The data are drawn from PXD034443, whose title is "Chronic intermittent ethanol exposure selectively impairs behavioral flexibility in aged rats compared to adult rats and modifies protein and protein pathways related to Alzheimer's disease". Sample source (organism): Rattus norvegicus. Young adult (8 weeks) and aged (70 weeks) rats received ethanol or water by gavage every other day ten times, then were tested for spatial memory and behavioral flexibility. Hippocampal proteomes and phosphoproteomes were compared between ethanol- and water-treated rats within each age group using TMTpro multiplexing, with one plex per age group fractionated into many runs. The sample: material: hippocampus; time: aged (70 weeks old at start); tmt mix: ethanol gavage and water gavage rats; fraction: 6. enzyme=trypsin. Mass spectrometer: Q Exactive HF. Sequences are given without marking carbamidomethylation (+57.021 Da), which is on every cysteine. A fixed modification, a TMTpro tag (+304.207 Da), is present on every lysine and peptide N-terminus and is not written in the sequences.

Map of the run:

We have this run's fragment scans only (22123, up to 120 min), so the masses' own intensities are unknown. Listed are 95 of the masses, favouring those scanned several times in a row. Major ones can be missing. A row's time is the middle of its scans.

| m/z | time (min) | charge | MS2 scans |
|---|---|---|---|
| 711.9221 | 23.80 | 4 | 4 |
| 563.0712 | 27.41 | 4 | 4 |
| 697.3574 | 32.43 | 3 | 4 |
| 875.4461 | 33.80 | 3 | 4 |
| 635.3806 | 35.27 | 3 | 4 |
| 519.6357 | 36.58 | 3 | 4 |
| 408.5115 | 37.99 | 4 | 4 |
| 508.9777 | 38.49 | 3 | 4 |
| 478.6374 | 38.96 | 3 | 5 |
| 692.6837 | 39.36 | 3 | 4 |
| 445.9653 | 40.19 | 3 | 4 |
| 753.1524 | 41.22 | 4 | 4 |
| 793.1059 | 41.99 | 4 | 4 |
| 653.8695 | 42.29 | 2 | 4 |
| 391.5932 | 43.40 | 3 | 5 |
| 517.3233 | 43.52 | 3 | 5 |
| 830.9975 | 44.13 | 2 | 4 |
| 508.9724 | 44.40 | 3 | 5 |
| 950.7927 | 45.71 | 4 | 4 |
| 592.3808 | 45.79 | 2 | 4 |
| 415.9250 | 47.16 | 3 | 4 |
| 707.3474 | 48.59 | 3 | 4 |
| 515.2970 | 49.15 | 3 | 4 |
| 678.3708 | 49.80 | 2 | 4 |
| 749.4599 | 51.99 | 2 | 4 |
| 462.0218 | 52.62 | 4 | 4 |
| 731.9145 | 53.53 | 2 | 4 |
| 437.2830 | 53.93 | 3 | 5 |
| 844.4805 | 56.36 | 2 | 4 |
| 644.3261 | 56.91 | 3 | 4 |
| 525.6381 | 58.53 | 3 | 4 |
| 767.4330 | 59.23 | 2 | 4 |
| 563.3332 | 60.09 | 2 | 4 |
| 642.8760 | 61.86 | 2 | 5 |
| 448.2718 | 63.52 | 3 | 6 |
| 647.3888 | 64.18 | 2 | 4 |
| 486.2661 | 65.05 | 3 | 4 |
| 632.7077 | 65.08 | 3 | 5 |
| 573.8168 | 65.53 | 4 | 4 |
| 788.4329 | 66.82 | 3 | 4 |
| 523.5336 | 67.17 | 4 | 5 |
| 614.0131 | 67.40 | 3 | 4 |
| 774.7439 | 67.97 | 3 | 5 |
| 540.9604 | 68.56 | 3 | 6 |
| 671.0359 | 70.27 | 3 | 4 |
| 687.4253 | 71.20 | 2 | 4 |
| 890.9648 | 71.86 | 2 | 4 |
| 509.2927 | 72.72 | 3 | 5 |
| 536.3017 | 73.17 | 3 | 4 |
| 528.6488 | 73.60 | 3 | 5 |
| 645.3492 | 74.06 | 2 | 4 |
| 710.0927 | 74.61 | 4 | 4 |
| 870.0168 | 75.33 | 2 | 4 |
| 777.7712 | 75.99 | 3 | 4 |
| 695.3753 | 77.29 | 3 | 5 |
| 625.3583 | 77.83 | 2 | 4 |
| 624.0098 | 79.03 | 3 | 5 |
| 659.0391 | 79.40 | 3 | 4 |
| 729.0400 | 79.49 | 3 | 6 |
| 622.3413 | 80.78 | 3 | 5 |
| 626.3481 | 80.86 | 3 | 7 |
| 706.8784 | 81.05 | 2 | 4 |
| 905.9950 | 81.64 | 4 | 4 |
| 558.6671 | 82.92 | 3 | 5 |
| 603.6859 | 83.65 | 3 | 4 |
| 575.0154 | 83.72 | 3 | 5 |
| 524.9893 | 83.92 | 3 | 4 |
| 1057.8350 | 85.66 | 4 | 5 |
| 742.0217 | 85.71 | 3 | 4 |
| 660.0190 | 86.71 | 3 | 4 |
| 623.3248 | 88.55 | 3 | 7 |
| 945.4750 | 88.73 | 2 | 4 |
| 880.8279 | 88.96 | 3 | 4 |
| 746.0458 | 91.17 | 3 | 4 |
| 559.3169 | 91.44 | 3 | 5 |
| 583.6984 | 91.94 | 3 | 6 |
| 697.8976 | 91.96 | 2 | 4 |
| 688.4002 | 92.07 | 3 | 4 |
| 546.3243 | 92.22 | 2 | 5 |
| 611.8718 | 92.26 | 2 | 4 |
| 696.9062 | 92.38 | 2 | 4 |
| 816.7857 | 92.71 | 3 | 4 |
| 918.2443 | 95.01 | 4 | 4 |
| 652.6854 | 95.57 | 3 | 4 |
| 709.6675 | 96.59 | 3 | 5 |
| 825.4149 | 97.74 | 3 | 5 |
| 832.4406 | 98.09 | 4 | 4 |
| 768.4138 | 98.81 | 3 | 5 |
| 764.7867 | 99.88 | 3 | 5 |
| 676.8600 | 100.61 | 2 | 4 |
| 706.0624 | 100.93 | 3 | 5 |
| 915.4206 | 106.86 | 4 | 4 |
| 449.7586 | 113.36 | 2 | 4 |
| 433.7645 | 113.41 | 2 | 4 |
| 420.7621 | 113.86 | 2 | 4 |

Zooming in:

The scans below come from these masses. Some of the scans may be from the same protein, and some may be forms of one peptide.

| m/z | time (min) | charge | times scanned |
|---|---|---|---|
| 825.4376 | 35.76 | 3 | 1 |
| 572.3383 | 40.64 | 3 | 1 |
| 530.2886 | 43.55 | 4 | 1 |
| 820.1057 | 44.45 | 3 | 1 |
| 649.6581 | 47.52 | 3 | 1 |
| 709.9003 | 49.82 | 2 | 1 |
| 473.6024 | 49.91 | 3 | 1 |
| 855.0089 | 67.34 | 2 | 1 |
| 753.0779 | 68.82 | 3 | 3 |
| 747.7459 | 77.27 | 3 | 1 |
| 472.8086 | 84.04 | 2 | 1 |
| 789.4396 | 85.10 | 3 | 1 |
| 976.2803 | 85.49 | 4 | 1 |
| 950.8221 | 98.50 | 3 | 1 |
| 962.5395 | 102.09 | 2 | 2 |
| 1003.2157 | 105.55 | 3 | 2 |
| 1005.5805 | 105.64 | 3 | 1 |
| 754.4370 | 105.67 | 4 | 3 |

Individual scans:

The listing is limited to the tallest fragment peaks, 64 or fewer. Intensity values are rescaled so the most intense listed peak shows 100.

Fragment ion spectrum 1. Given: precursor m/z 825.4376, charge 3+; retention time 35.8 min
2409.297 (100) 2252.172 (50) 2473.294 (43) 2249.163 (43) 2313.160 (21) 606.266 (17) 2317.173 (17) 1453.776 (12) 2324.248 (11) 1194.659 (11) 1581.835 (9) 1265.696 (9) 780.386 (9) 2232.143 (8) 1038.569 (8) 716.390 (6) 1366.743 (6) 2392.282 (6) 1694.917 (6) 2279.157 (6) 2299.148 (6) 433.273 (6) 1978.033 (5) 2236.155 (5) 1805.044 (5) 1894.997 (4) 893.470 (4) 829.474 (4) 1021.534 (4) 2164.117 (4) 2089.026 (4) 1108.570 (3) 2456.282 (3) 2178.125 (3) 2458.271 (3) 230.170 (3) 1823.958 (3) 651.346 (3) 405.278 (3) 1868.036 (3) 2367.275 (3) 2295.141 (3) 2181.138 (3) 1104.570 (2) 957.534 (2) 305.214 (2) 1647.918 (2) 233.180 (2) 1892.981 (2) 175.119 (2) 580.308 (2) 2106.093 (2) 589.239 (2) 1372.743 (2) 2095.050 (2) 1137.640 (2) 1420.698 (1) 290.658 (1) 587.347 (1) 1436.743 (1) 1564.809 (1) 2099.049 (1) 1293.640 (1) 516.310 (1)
Rank 1: QM[+15.9949]AEIQSTAGVKPSCSR
Match confidence: near certain
Interpreted peaks: 175.119 [y1], 305.214 [whole tag], 405.278 [a1], 433.273 [b1], 516.310 [b2-CH4SO], 580.308 [b2], 587.347 [b3-CH4SO], 589.239 [y5-NH3], 606.266 [y5], 651.346 [b3], 716.390 [b4-CH4SO], 780.386 [b4], 829.474 [b5-CH4SO], 893.470 [b5], 957.534 [b6-CH4SO], 1021.534 [b6], 1038.569 [y6], 1108.570 [b7], 1137.640 [y7], 1194.659 [y8], 1265.696 [y9], 1366.743 [y10], 1372.743 [b11-CH4SO], 1436.743 [b11], 1453.776 [y11], 1564.809 [y12-NH3], 1581.835 [y12], 1694.917 [y13], 1805.044 [b12-CH4SO], 1823.958 [y14], 1894.997 [y15], 1978.033 [y16-CH4SO]

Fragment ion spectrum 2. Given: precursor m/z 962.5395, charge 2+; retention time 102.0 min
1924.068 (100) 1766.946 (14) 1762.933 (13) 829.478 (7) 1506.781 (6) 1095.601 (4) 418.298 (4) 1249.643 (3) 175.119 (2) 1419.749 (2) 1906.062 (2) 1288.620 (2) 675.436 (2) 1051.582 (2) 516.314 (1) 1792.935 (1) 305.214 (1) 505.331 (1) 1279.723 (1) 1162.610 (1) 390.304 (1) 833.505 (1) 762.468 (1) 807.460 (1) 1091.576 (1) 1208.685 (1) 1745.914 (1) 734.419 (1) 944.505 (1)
Rank 1: LSGLSAFDIAEELVR
Match confidence: near certain
Interpreted peaks: 175.119 [y1], 305.214 [whole tag], 390.304 [a1], 418.298 [b1], 505.331 [b2], 516.314 [y4], 675.436 [b4], 762.468 [b5], 829.478 [y7], 833.505 [b6], 944.505 [y8], 1091.576 [y9], 1095.601 [b8], 1162.610 [y10], 1208.685 [b9], 1249.643 [y11], 1279.723 [b10], 1419.749 [y13], 1506.781 [y14], 1924.068 [p]

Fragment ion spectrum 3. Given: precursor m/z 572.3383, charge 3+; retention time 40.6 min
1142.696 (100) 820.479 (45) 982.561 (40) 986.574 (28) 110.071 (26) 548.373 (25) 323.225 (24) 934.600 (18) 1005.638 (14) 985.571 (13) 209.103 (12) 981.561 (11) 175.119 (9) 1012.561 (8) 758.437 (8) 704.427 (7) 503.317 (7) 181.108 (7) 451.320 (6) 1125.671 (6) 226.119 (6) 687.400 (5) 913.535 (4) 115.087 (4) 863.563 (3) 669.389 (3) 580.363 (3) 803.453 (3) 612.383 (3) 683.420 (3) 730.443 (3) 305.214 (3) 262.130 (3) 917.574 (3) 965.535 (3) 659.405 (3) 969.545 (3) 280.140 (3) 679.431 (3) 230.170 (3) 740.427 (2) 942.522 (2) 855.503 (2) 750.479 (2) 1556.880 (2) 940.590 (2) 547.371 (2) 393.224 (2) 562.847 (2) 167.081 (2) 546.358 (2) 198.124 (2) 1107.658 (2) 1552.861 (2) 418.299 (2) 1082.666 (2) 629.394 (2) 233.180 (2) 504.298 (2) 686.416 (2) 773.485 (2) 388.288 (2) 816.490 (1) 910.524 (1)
Rank 1: PTPSAPSPQPK
Match confidence: very likely
Interpreted peaks: 305.214 [whole tag], 451.320 [y1], 503.317 [b2], 548.373 [y2], 659.405 [y3-NH3], 669.389 [b4-H2O], 687.400 [b4], 730.443 [a5], 740.427 [b5-H2O], 758.437 [b5], 773.485 [y4], 942.522 [b7]

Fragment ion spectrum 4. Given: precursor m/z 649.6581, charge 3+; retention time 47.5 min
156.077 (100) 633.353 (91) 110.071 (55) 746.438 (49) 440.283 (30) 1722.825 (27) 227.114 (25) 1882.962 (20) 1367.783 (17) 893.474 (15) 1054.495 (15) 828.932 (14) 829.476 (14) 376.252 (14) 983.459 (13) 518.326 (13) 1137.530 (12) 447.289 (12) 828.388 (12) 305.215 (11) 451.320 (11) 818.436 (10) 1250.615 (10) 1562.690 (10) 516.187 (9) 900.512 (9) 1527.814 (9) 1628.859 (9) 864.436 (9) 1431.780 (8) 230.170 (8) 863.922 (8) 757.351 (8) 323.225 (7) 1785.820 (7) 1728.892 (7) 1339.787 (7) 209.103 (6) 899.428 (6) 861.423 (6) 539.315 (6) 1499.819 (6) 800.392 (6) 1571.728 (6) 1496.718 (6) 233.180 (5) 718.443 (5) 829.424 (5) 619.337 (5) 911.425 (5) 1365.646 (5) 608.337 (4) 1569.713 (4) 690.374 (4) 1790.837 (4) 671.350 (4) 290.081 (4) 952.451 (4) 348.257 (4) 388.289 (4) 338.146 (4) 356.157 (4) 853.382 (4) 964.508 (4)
Rank 1: GQEAGALVM[+15.9949]EVDHDR
Match confidence: very likely
Interpreted peaks: 110.071 [immonium H], 305.215 [whole tag], 619.337 [b3], 690.374 [b4], 818.436 [b6], 829.424 [b13²⁺], 853.382 [y7-CH4SO], 952.451 [y8-CH4SO]

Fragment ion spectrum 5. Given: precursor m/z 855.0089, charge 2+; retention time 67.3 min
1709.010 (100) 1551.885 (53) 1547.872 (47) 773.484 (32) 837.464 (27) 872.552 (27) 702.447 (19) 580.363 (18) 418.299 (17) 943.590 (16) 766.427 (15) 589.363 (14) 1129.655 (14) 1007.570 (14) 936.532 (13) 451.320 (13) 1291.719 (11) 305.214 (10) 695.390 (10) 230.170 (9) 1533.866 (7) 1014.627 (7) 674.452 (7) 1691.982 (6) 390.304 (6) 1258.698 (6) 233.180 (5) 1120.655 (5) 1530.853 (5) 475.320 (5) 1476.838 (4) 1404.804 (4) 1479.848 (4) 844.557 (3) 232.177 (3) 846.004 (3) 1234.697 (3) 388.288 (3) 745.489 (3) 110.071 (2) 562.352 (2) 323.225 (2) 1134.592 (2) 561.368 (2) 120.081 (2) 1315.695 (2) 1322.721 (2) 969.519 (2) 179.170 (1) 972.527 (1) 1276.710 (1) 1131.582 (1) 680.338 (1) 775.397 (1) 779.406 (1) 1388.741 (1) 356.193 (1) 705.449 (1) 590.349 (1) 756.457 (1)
Rank 1: LGNLAVAADEK
Match confidence: near certain
Interpreted peaks: 305.214 [whole tag], 356.193 [GNLA internal], 390.304 [a1], 418.299 [b1], 451.320 [y1], 475.320 [b2], 561.368 [a3], 562.352 [y2-H2O], 580.363 [y2], 589.363 [b3], 674.452 [a4], 695.390 [y3], 702.447 [b4], 745.489 [a5], 756.457 [b5-NH3], 766.427 [y4], 773.484 [b5], 837.464 [y5], 844.557 [a6], 846.004 [p-H2O²⁺], 872.552 [b6], 936.532 [y6], 943.590 [b7], 1007.570 [y7], 1014.627 [b8], 1120.655 [y8], 1129.655 [b9], 1234.697 [y9], 1258.698 [b10], 1291.719 [y10], 1709.010 [p]

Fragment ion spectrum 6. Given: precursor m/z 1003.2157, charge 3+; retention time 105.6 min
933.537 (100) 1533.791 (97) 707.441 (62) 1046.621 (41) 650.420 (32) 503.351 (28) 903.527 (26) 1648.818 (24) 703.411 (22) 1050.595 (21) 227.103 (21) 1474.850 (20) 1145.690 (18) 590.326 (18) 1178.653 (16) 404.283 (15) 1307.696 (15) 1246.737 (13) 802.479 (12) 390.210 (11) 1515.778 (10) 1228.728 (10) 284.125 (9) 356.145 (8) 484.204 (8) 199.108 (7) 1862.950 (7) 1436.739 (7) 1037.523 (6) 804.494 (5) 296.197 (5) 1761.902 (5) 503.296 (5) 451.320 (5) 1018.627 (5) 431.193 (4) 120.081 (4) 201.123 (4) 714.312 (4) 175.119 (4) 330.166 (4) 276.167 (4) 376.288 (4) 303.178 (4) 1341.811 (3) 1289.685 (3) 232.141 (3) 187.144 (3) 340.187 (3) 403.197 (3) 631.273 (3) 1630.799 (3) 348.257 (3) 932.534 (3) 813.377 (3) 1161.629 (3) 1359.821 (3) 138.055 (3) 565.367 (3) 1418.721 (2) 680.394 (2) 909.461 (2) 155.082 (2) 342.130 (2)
Rank 1: VVFGPELVTLDPEEQFTVLSLSAGR
Match confidence: near certain
Interpreted peaks: 120.081 [immonium F], 155.082 [GP internal], 175.119 [y1], 199.108 [PE-CO internal], 201.123 [VT internal], 227.103 [PE internal], 232.141 [y2], 284.125 [GPE internal], 303.178 [y3], 330.166 [TLD internal], 340.187 [PEL internal], 342.130 [DPE internal], 356.145 [PEE internal], 376.288 [a1], 390.210 [y4], 404.283 [b1], 431.193 [FGPE internal], 484.204 [PEEQ internal], 503.296 [y5], 503.351 [b2], 590.326 [y6], 631.273 [PEEQF internal], 650.420 [b3], 703.411 [y7], 707.441 [b4], 802.479 [y8], 804.494 [b5], 903.527 [y9], 933.537 [b6], 1018.627 [a7], 1046.621 [b7], 1050.595 [y10], 1145.690 [b8], 1161.629 [y11-NH3], 1178.653 [y11], 1228.728 [b9-H2O], 1246.737 [b9], 1289.685 [y12-H2O], 1307.696 [y12], 1341.811 [b10-H2O], 1359.821 [b10], 1418.721 [y13-H2O], 1436.739 [y13], 1474.850 [b11], 1515.778 [y14-H2O], 1533.791 [y14], 1630.799 [y15-H2O], 1648.818 [y15], 1761.902 [y16], 1862.950 [y17]

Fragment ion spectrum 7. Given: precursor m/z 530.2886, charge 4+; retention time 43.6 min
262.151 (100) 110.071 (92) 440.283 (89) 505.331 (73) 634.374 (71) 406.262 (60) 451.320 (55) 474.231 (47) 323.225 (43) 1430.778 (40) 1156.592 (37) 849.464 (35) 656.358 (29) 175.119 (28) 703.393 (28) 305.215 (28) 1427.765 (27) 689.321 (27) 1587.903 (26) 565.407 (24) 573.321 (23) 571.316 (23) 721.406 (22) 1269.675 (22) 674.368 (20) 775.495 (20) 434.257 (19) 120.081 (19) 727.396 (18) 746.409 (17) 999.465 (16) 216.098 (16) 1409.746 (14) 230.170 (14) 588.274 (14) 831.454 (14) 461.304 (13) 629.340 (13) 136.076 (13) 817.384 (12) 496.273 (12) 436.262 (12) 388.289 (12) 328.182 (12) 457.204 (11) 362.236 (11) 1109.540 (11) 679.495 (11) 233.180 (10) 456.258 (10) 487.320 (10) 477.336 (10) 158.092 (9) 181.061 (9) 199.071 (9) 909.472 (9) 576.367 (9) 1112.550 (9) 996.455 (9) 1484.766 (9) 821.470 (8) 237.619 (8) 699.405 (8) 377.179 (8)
Rank 1: no reliable match

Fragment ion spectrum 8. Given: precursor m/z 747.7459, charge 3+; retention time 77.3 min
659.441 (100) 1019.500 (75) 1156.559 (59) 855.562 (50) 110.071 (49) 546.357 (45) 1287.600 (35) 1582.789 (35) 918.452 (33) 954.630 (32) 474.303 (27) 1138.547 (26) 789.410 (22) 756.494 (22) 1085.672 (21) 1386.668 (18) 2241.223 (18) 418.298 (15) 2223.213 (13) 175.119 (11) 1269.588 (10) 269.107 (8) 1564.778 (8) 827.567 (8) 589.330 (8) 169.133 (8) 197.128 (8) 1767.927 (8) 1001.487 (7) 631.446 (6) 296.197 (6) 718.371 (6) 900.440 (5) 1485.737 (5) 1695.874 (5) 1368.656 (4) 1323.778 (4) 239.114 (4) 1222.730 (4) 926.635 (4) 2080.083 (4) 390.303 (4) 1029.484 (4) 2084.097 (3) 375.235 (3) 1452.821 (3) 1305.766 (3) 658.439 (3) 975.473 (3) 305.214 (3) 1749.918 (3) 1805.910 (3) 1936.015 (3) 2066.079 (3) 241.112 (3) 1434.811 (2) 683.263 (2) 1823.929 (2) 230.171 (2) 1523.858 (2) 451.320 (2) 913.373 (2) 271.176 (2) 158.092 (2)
Rank 1: IQLPVVMHTEAEDVSLR
Match confidence: near certain
Interpreted peaks: 110.071 [immonium H], 158.092 [y1-NH3], 169.133 [PV-CO internal], 175.119 [y1], 197.128 [PV internal], 239.114 [HT internal], 241.112 [MH-CO internal], 269.107 [MH internal], 271.176 [y2-NH3], 296.197 [PVV internal], 305.214 [whole tag], 375.235 [y3], 390.303 [a1], 418.298 [b1], 474.303 [y4], 546.357 [b2], 589.330 [y5], 631.446 [a3], 659.441 [b3], 718.371 [y6], 756.494 [b4], 789.410 [y7], 827.567 [a5], 855.562 [b5], 900.440 [y8-H2O], 918.452 [y8], 926.635 [a6], 954.630 [b6], 1001.487 [y9-H2O], 1019.500 [y9], 1085.672 [b7], 1138.547 [y10-H2O], 1156.559 [y10], 1222.730 [b8], 1269.588 [y11-H2O], 1287.600 [y11], 1305.766 [b9-H2O], 1323.778 [b9], 1368.656 [y12-H2O], 1386.668 [y12], 1434.811 [b10-H2O], 1452.821 [b10], 1485.737 [y13], 1523.858 [b11], 1564.778 [y14-H2O], 1582.789 [y14], 1695.874 [y15], 1749.918 [b13-H2O], 1767.927 [b13], 1805.910 [y16-H2O], 1823.929 [y16], 1936.015 [b15-H2O], 2241.223 [p]

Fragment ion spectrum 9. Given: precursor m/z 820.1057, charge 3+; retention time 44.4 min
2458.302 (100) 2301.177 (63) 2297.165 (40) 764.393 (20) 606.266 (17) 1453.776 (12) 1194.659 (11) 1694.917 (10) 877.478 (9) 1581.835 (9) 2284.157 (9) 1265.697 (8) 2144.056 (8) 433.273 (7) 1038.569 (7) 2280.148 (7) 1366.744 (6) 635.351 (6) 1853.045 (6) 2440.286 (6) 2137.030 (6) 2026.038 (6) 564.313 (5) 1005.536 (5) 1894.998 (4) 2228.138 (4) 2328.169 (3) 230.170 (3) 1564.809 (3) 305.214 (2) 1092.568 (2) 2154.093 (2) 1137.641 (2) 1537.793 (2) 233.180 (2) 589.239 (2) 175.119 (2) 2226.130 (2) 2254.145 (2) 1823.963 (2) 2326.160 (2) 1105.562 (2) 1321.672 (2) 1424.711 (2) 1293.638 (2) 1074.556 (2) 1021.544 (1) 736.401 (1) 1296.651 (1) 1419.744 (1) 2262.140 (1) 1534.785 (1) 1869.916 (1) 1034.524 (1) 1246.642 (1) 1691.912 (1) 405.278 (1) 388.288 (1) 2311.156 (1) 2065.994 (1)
Against scan 1, the neutral mass is about 16.00 Da lighter. The peaks in common include scan 1's y8, y9, y10, y11, y12, y13, y14 and y15. Shifted by that mass: that scan's b2 to 564.313, b3 to 635.351, b4 to 764.393, b5 to 877.478, b6 to 1005.536.
Rank 1: QMAEIQSTAGVKPSCSR
Match confidence: near certain
Interpreted peaks: 175.119 [y1], 305.214 [whole tag], 405.278 [a1], 433.273 [b1], 564.313 [b2], 589.239 [y5-NH3], 606.266 [y5], 635.351 [b3], 736.401 [a4], 764.393 [b4], 877.478 [b5], 1005.536 [b6], 1021.544 [y6-NH3], 1038.569 [y6], 1074.556 [b7-H2O], 1092.568 [b7], 1137.641 [y7], 1194.659 [y8], 1246.642 [b9-H2O], 1265.697 [y9], 1321.672 [b10], 1366.744 [y10], 1453.776 [y11], 1564.809 [y12-NH3], 1581.835 [y12], 1694.917 [y13], 1823.963 [y14], 1853.045 [b12], 1894.998 [y15], 2026.038 [y16], 2458.302 [p]

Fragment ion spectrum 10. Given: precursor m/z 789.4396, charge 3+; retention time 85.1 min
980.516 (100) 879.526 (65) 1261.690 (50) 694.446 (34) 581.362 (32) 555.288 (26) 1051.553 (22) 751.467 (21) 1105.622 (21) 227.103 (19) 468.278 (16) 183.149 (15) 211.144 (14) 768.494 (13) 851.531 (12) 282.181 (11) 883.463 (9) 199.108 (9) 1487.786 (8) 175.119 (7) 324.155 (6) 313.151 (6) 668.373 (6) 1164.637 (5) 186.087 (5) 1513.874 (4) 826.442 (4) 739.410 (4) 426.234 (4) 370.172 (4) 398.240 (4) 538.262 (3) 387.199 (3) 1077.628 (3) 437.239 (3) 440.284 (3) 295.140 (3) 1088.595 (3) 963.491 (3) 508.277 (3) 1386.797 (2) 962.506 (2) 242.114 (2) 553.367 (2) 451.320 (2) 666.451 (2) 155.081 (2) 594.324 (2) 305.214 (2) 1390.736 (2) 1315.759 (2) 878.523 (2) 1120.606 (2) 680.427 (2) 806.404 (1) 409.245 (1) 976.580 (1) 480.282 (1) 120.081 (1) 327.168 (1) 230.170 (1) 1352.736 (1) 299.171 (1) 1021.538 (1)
Rank 1: YLLGQPEPLAPGSALPAPDR
Match confidence: near certain
Interpreted peaks: 155.081 [PG internal], 175.119 [y1], 183.149 [PL-CO internal], 186.087 [GQ internal], 199.108 [PE-CO internal], 211.144 [PL internal], 227.103 [PE internal], 242.114 [PGS internal], 282.181 [PLA internal], 299.171 [LGQ internal], 305.214 [whole tag], 313.151 [APGS internal], 324.155 [PEP internal], 370.172 [y3-NH3], 387.199 [y3], 426.234 [PGSAL internal], 437.239 [PEPL internal], 440.284 [a1], 468.278 [b1], 508.277 [PEPLA internal], 538.262 [y5-NH3], 553.367 [a2], 555.288 [y5], 581.362 [b2], 666.451 [a3], 668.373 [y6], 694.446 [b3], 739.410 [y7], 751.467 [b4], 826.442 [y8], 851.531 [a5], 879.526 [b5], 883.463 [y9], 962.506 [y10-H2O], 963.491 [y10-NH3], 976.580 [b6], 980.516 [y10], 1051.553 [y11], 1077.628 [a7], 1088.595 [b7-NH3], 1105.622 [b7], 1164.637 [y12], 1261.690 [y13], 1315.759 [b9], 1386.797 [b10], 1390.736 [y14], 1487.786 [y15]

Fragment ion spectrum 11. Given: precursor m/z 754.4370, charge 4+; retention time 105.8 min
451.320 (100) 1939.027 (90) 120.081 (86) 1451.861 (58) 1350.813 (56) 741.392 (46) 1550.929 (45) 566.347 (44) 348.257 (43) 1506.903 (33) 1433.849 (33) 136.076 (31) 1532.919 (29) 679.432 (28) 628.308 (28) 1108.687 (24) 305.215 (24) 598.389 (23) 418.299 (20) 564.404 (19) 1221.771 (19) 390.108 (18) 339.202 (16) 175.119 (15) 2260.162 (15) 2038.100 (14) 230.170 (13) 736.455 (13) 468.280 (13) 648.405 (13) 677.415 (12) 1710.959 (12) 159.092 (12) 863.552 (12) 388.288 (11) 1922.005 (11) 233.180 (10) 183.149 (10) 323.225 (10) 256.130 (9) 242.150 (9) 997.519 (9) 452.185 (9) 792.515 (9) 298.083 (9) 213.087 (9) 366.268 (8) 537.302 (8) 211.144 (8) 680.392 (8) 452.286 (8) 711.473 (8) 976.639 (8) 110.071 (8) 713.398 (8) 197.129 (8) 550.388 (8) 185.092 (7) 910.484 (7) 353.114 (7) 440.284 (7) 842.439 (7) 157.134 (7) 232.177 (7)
Rank 1: IEKELETVCNDVLALLDK
Match confidence: near certain
Interpreted peaks: 305.215 [whole tag], 390.108 [CND internal], 418.299 [b1], 451.320 [y1], 566.347 [y2], 679.432 [y3], 792.515 [y4], 863.552 [y5], 976.639 [y6], 1108.687 [b4], 1221.771 [b5], 1350.813 [b6], 1433.849 [b7-H2O], 1451.861 [b7], 1532.919 [b8-H2O], 1550.929 [b8], 1710.959 [b9], 1922.005 [b11-H2O]

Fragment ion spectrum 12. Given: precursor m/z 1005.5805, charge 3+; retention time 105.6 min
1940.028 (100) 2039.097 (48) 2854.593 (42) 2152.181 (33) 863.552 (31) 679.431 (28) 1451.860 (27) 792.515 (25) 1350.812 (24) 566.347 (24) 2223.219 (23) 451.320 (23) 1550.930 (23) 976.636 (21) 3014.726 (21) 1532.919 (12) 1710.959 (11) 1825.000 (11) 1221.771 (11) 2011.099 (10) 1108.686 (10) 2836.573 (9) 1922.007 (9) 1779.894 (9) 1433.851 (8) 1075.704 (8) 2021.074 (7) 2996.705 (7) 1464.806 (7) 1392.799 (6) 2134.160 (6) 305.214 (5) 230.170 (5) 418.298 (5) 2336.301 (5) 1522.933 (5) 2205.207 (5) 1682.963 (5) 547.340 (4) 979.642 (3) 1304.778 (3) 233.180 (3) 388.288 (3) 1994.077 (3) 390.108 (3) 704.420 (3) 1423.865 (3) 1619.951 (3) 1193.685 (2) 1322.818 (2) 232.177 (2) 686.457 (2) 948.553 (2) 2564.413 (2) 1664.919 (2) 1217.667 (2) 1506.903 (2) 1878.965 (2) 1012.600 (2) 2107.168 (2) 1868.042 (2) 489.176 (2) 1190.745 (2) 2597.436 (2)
The same neutral mass as scan 11, in a different charge state and at about the same time. The peaks in common include scan 11's b8, b9, y1, y2, y3, y4, y5 and y6.
Rank 1: IEKELETVCNDVLALLDK
Match confidence: near certain
Interpreted peaks: 305.214 [whole tag], 390.108 [CND internal], 418.298 [b1], 451.320 [y1], 489.176 [VCND internal], 547.340 [b2], 566.347 [y2], 679.431 [y3], 792.515 [y4], 863.552 [y5], 976.636 [y6], 979.642 [b3], 1075.704 [y7], 1108.686 [b4], 1221.771 [b5], 1304.778 [y9], 1322.818 [a6], 1350.812 [b6], 1423.865 [a7], 1433.851 [b7-H2O], 1451.860 [b7], 1464.806 [y10], 1522.933 [a8], 1532.919 [b8-H2O], 1550.930 [b8], 1664.919 [y12], 1682.963 [a9], 1710.959 [b9], 1825.000 [b10], 1922.007 [b11-H2O], 1940.028 [b11], 2011.099 [a12], 2021.074 [b12-H2O], 2039.097 [b12], 2134.160 [b13-H2O], 2152.181 [b13], 2205.207 [b14-H2O], 2223.219 [b14], 2336.301 [b15], 2564.413 [b17], 2597.436 [y17], 3014.726 [p]

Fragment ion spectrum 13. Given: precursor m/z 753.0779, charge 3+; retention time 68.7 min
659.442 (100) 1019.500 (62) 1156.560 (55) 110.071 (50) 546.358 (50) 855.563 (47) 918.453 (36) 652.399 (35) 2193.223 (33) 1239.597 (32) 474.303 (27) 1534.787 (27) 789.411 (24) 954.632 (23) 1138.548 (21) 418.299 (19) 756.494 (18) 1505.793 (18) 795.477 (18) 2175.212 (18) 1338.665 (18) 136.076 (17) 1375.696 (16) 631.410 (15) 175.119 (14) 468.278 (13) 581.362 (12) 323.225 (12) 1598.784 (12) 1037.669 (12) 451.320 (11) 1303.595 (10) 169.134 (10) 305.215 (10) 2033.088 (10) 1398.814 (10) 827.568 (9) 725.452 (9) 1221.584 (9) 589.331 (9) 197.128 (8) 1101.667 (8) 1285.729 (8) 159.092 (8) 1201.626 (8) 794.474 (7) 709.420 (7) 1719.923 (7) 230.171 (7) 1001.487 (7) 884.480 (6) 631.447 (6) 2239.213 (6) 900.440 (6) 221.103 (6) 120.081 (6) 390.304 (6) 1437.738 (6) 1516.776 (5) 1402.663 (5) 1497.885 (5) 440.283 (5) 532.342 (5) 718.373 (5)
Compared with scan 8, the neutral mass is about 16.00 Da heavier. Recurring here: scan 8's y1, y4, y5, y6, y7, y8, y9 and y10. Moved by the same mass: scan 8's b7 to 1101.667, y11 to 1303.595, y12 to 1402.663, y14 to 1598.784.
Rank 1: IQLPVVM[+15.9949]HTEAEDVSLR
Match confidence: near certain
Interpreted peaks: 110.071 [immonium H], 169.134 [PV-CO internal], 175.119 [y1], 197.128 [PV internal], 305.215 [whole tag], 390.304 [a1], 418.299 [b1], 474.303 [y4], 546.358 [b2], 589.331 [y5], 631.447 [a3], 659.442 [b3], 718.373 [y6], 756.494 [b4], 789.411 [y7], 827.568 [a5], 855.563 [b5], 900.440 [y8-H2O], 918.453 [y8], 954.632 [b6], 1001.487 [y9-H2O], 1019.500 [y9], 1037.669 [b7-CH4SO], 1101.667 [b7], 1138.548 [y10-H2O], 1156.560 [y10], 1239.597 [y11-CH4SO], 1303.595 [y11], 1338.665 [y12-CH4SO], 1402.663 [y12], 1437.738 [y13-CH4SO], 1534.787 [y14-CH4SO], 1598.784 [y14], 1719.923 [b13-CH4SO]

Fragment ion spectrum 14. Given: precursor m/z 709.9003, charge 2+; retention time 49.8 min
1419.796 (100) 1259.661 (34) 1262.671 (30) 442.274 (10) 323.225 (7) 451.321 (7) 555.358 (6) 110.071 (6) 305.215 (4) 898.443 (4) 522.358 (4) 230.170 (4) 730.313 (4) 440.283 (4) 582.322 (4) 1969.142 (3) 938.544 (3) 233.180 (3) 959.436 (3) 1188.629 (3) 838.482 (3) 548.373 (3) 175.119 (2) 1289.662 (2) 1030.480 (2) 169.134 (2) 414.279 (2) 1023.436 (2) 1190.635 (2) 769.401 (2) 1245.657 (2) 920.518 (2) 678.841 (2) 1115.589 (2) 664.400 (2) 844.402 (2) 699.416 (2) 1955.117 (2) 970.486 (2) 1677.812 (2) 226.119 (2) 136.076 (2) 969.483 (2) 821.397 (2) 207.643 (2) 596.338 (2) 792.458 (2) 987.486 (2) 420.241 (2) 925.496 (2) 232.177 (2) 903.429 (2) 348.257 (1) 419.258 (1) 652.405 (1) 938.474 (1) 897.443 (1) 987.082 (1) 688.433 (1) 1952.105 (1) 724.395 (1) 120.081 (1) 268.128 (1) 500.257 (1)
Rank 1: GGYWEAK
Match confidence: very likely
Interpreted peaks: 136.076 [immonium Y], 305.215 [whole tag], 419.258 [b2], 451.321 [y1], 522.358 [y2], 582.322 [b3], 897.443 [b5]

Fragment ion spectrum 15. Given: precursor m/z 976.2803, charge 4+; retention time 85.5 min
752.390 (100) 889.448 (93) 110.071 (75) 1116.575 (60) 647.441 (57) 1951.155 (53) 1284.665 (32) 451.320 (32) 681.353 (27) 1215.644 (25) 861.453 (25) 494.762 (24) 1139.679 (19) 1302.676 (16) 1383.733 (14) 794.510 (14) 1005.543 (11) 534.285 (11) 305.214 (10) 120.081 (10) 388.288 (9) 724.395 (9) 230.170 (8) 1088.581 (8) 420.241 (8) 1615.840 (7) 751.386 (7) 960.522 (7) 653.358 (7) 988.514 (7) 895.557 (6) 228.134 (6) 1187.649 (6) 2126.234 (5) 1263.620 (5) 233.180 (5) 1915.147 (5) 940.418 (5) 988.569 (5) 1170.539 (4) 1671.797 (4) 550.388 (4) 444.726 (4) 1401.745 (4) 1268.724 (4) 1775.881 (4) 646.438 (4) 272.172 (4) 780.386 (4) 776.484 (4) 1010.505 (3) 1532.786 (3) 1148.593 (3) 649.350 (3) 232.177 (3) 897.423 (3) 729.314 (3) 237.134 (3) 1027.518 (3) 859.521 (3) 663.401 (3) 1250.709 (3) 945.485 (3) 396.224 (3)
Rank 1: DNFAHVQVSVVDCPDLTKEPFTFPVK
Match confidence: near certain
Interpreted peaks: 110.071 [immonium H], 120.081 [immonium F], 228.134 [VQ internal], 237.134 [HV internal], 305.214 [whole tag], 420.241 [b1], 451.320 [y1], 494.762 [b6²⁺], 534.285 [b2], 550.388 [y2], 647.441 [y3], 653.358 [a3], 663.401 [TKE internal], 681.353 [b3], 724.395 [a4], 752.390 [b4], 776.484 [LTKE internal], 794.510 [y4], 859.521 [PDLTK internal], 861.453 [a5], 889.448 [b5], 895.557 [y5], 960.522 [a6], 988.514 [b6], 988.569 [PDLTKE internal], 1088.581 [a7], 1116.575 [b7], 1139.679 [y7], 1187.649 [a8], 1215.644 [b8], 1250.709 [y8-H2O], 1268.724 [y8], 1284.665 [b9-H2O], 1302.676 [b9], 1383.733 [b10-H2O], 1401.745 [b10], 1615.840 [b12], 1775.881 [b13], 1915.147 [y11]

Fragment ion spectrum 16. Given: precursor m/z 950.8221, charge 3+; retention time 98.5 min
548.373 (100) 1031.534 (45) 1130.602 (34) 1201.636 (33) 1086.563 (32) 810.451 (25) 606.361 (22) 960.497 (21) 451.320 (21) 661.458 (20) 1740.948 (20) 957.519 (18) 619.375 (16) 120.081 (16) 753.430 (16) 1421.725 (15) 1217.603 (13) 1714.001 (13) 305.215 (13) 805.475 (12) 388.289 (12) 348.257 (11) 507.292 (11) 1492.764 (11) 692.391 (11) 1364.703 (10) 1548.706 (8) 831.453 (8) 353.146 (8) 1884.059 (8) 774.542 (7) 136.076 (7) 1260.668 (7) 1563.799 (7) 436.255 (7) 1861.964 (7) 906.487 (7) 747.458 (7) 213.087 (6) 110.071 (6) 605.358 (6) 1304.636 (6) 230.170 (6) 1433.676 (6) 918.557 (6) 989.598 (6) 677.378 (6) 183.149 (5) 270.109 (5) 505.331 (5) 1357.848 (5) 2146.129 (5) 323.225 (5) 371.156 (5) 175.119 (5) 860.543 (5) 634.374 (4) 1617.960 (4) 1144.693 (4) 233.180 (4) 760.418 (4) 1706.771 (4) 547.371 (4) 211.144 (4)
Rank 1: MAVFGFEMSEDTGPDGTLLPK
Match confidence: near certain
Interpreted peaks: 120.081 [immonium F], 183.149 [LP-CO internal], 211.144 [LP internal], 213.087 [PD internal], 270.109 [GPD internal], 305.215 [whole tag], 371.156 [DTGP internal], 436.255 [b1], 451.320 [y1], 507.292 [b2], 548.373 [y2], 606.361 [b3], 661.458 [y3], 753.430 [b4], 774.542 [y4], 810.451 [b5], 957.519 [b6], 1086.563 [b7], 1144.693 [y8], 1217.603 [b8], 1304.636 [b9], 1433.676 [b10], 1548.706 [b11], 1706.771 [b13]

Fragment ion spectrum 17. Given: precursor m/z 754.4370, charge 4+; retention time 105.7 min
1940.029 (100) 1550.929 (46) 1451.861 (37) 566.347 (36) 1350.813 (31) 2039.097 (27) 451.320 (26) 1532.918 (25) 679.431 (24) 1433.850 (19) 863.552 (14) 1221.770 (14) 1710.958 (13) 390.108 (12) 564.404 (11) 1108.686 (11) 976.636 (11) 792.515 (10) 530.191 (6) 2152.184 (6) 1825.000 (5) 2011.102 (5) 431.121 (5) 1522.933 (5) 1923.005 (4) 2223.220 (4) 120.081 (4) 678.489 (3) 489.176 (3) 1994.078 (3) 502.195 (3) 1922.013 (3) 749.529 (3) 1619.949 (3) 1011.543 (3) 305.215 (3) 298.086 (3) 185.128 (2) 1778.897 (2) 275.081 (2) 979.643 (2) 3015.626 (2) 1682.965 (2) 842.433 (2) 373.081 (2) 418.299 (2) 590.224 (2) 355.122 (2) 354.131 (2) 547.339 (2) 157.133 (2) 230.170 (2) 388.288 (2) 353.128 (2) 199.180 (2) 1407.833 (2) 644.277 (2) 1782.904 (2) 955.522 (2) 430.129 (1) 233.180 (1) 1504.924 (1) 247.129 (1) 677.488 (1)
Same precursor as scan 11 and at about the same time. The peaks in common include that scan's b8, b9, y1, y2, y3, y4, y5 and y6.
Rank 1: IEKELETVCNDVLALLDK
Match confidence: near certain
Interpreted peaks: 157.133 [LA-CO internal], 185.128 [LA internal], 275.081 [CN internal], 305.215 [whole tag], 390.108 [CND internal], 418.299 [b1], 451.320 [y1], 489.176 [VCND internal], 547.339 [b2], 566.347 [y2], 679.431 [y3], 792.515 [y4], 863.552 [y5], 976.636 [y6], 979.643 [b3], 1011.543 [b12-NH3²⁺], 1108.686 [b4], 1221.770 [b5], 1350.813 [b6], 1433.850 [b7-H2O], 1451.861 [b7], 1522.933 [a8], 1532.918 [b8-H2O], 1550.929 [b8], 1682.965 [a9], 1710.958 [b9], 1825.000 [b10], 1922.013 [b11-H2O], 1923.005 [b11-NH3], 1940.029 [b11], 2011.102 [a12], 2039.097 [b12], 2152.184 [b13], 2223.220 [b14]

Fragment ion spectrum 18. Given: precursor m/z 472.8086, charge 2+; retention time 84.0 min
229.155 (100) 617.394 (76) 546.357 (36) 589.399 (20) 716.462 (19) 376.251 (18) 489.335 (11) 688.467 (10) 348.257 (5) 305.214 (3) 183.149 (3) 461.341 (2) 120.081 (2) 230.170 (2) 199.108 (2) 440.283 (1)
Rank 1: AIGAVPL
Match confidence: near certain
Interpreted peaks: 229.155 [y2], 305.214 [whole tag], 348.257 [a1], 376.251 [b1], 461.341 [a2], 489.335 [b2], 546.357 [b3], 589.399 [a4], 617.394 [b4], 688.467 [a5], 716.462 [b5]

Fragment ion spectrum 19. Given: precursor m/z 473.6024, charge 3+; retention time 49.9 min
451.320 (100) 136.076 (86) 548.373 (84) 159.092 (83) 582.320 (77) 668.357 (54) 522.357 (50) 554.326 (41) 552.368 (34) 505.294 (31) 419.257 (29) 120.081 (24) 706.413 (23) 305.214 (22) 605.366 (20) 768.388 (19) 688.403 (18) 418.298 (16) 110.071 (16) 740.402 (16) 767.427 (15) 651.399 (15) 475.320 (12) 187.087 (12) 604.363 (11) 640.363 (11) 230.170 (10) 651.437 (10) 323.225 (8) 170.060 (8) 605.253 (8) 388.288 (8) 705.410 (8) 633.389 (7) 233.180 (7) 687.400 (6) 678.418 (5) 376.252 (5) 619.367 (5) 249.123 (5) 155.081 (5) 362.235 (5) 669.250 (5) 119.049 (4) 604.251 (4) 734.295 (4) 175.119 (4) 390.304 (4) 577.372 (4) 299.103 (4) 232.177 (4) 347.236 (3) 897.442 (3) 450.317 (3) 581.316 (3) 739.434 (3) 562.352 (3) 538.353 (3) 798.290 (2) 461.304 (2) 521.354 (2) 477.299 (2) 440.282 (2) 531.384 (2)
The same neutral mass as scan 14, in a different charge state and at about the same time. The peaks in common include scan 14's b2, b3, b5, y1 and y2.
Rank 1: GGYWEAK
Match confidence: near certain
Interpreted peaks: 136.076 [immonium Y], 159.092 [immonium W], 305.214 [whole tag], 362.235 [b1], 419.257 [b2], 451.320 [y1], 522.357 [y2], 554.326 [a3], 582.320 [b3], 633.389 [y3-H2O], 651.399 [y3], 897.442 [b5]

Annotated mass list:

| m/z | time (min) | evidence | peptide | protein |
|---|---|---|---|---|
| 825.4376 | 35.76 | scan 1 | QM[+15.9949]AEIQSTAGVKPSCSR | Nrxn1 |
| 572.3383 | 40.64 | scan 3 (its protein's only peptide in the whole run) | PTPSAPSPQPK | Th (rests on one peptide) |
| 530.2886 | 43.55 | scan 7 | unassigned | - |
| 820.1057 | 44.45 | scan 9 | QMAEIQSTAGVKPSCSR | Nrxn1 |
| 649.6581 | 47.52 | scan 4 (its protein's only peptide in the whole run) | GQEAGALVM[+15.9949]EVDHDR | Ankrd13d (rests on one peptide) |
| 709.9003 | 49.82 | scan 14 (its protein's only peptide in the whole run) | GGYWEAK | Osbp2 (rests on one peptide) |
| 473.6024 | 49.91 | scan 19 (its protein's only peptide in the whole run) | GGYWEAK | Osbp2 (rests on one peptide) |
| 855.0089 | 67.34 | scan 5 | LGNLAVAADEK | Als2 |
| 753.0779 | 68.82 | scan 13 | IQLPVVM[+15.9949]HTEAEDVSLR | Nrxn1 |
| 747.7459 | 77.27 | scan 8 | IQLPVVMHTEAEDVSLR | Nrxn1 |
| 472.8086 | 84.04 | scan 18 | AIGAVPL | Ctsd |
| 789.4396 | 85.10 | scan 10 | YLLGQPEPLAPGSALPAPDR | Rnf123 |
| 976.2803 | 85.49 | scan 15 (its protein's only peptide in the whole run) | DNFAHVQVSVVDCPDLTKEPFTFPVK | Ester hydrolase C11orf54 homolog (Q5U2Q3) (rests on one peptide) |
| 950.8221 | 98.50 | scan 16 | MAVFGFEMSEDTGPDGTLLPK | Mvp |
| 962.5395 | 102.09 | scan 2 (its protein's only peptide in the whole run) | LSGLSAFDIAEELVR | Mbd3 (rests on one peptide) |
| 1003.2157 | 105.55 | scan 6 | VVFGPELVTLDPEEQFTVLSLSAGR | Mvp |
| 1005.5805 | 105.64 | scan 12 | IEKELETVCNDVLALLDK | Ywhah |
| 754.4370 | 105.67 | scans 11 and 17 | IEKELETVCNDVLALLDK | Ywhah |

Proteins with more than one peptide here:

- Scans 1, 8, 9 and 13: 2 peptides of Neurexin-1 (Nrxn1, Q63372). These scans cover residues 681-697 and 752-768 of its 1530 residues.
- Scans 6 and 16: 2 peptides of Major vault protein (Mvp, Q62667). These scans cover residues 480-504 and 601-621 of its 861 residues.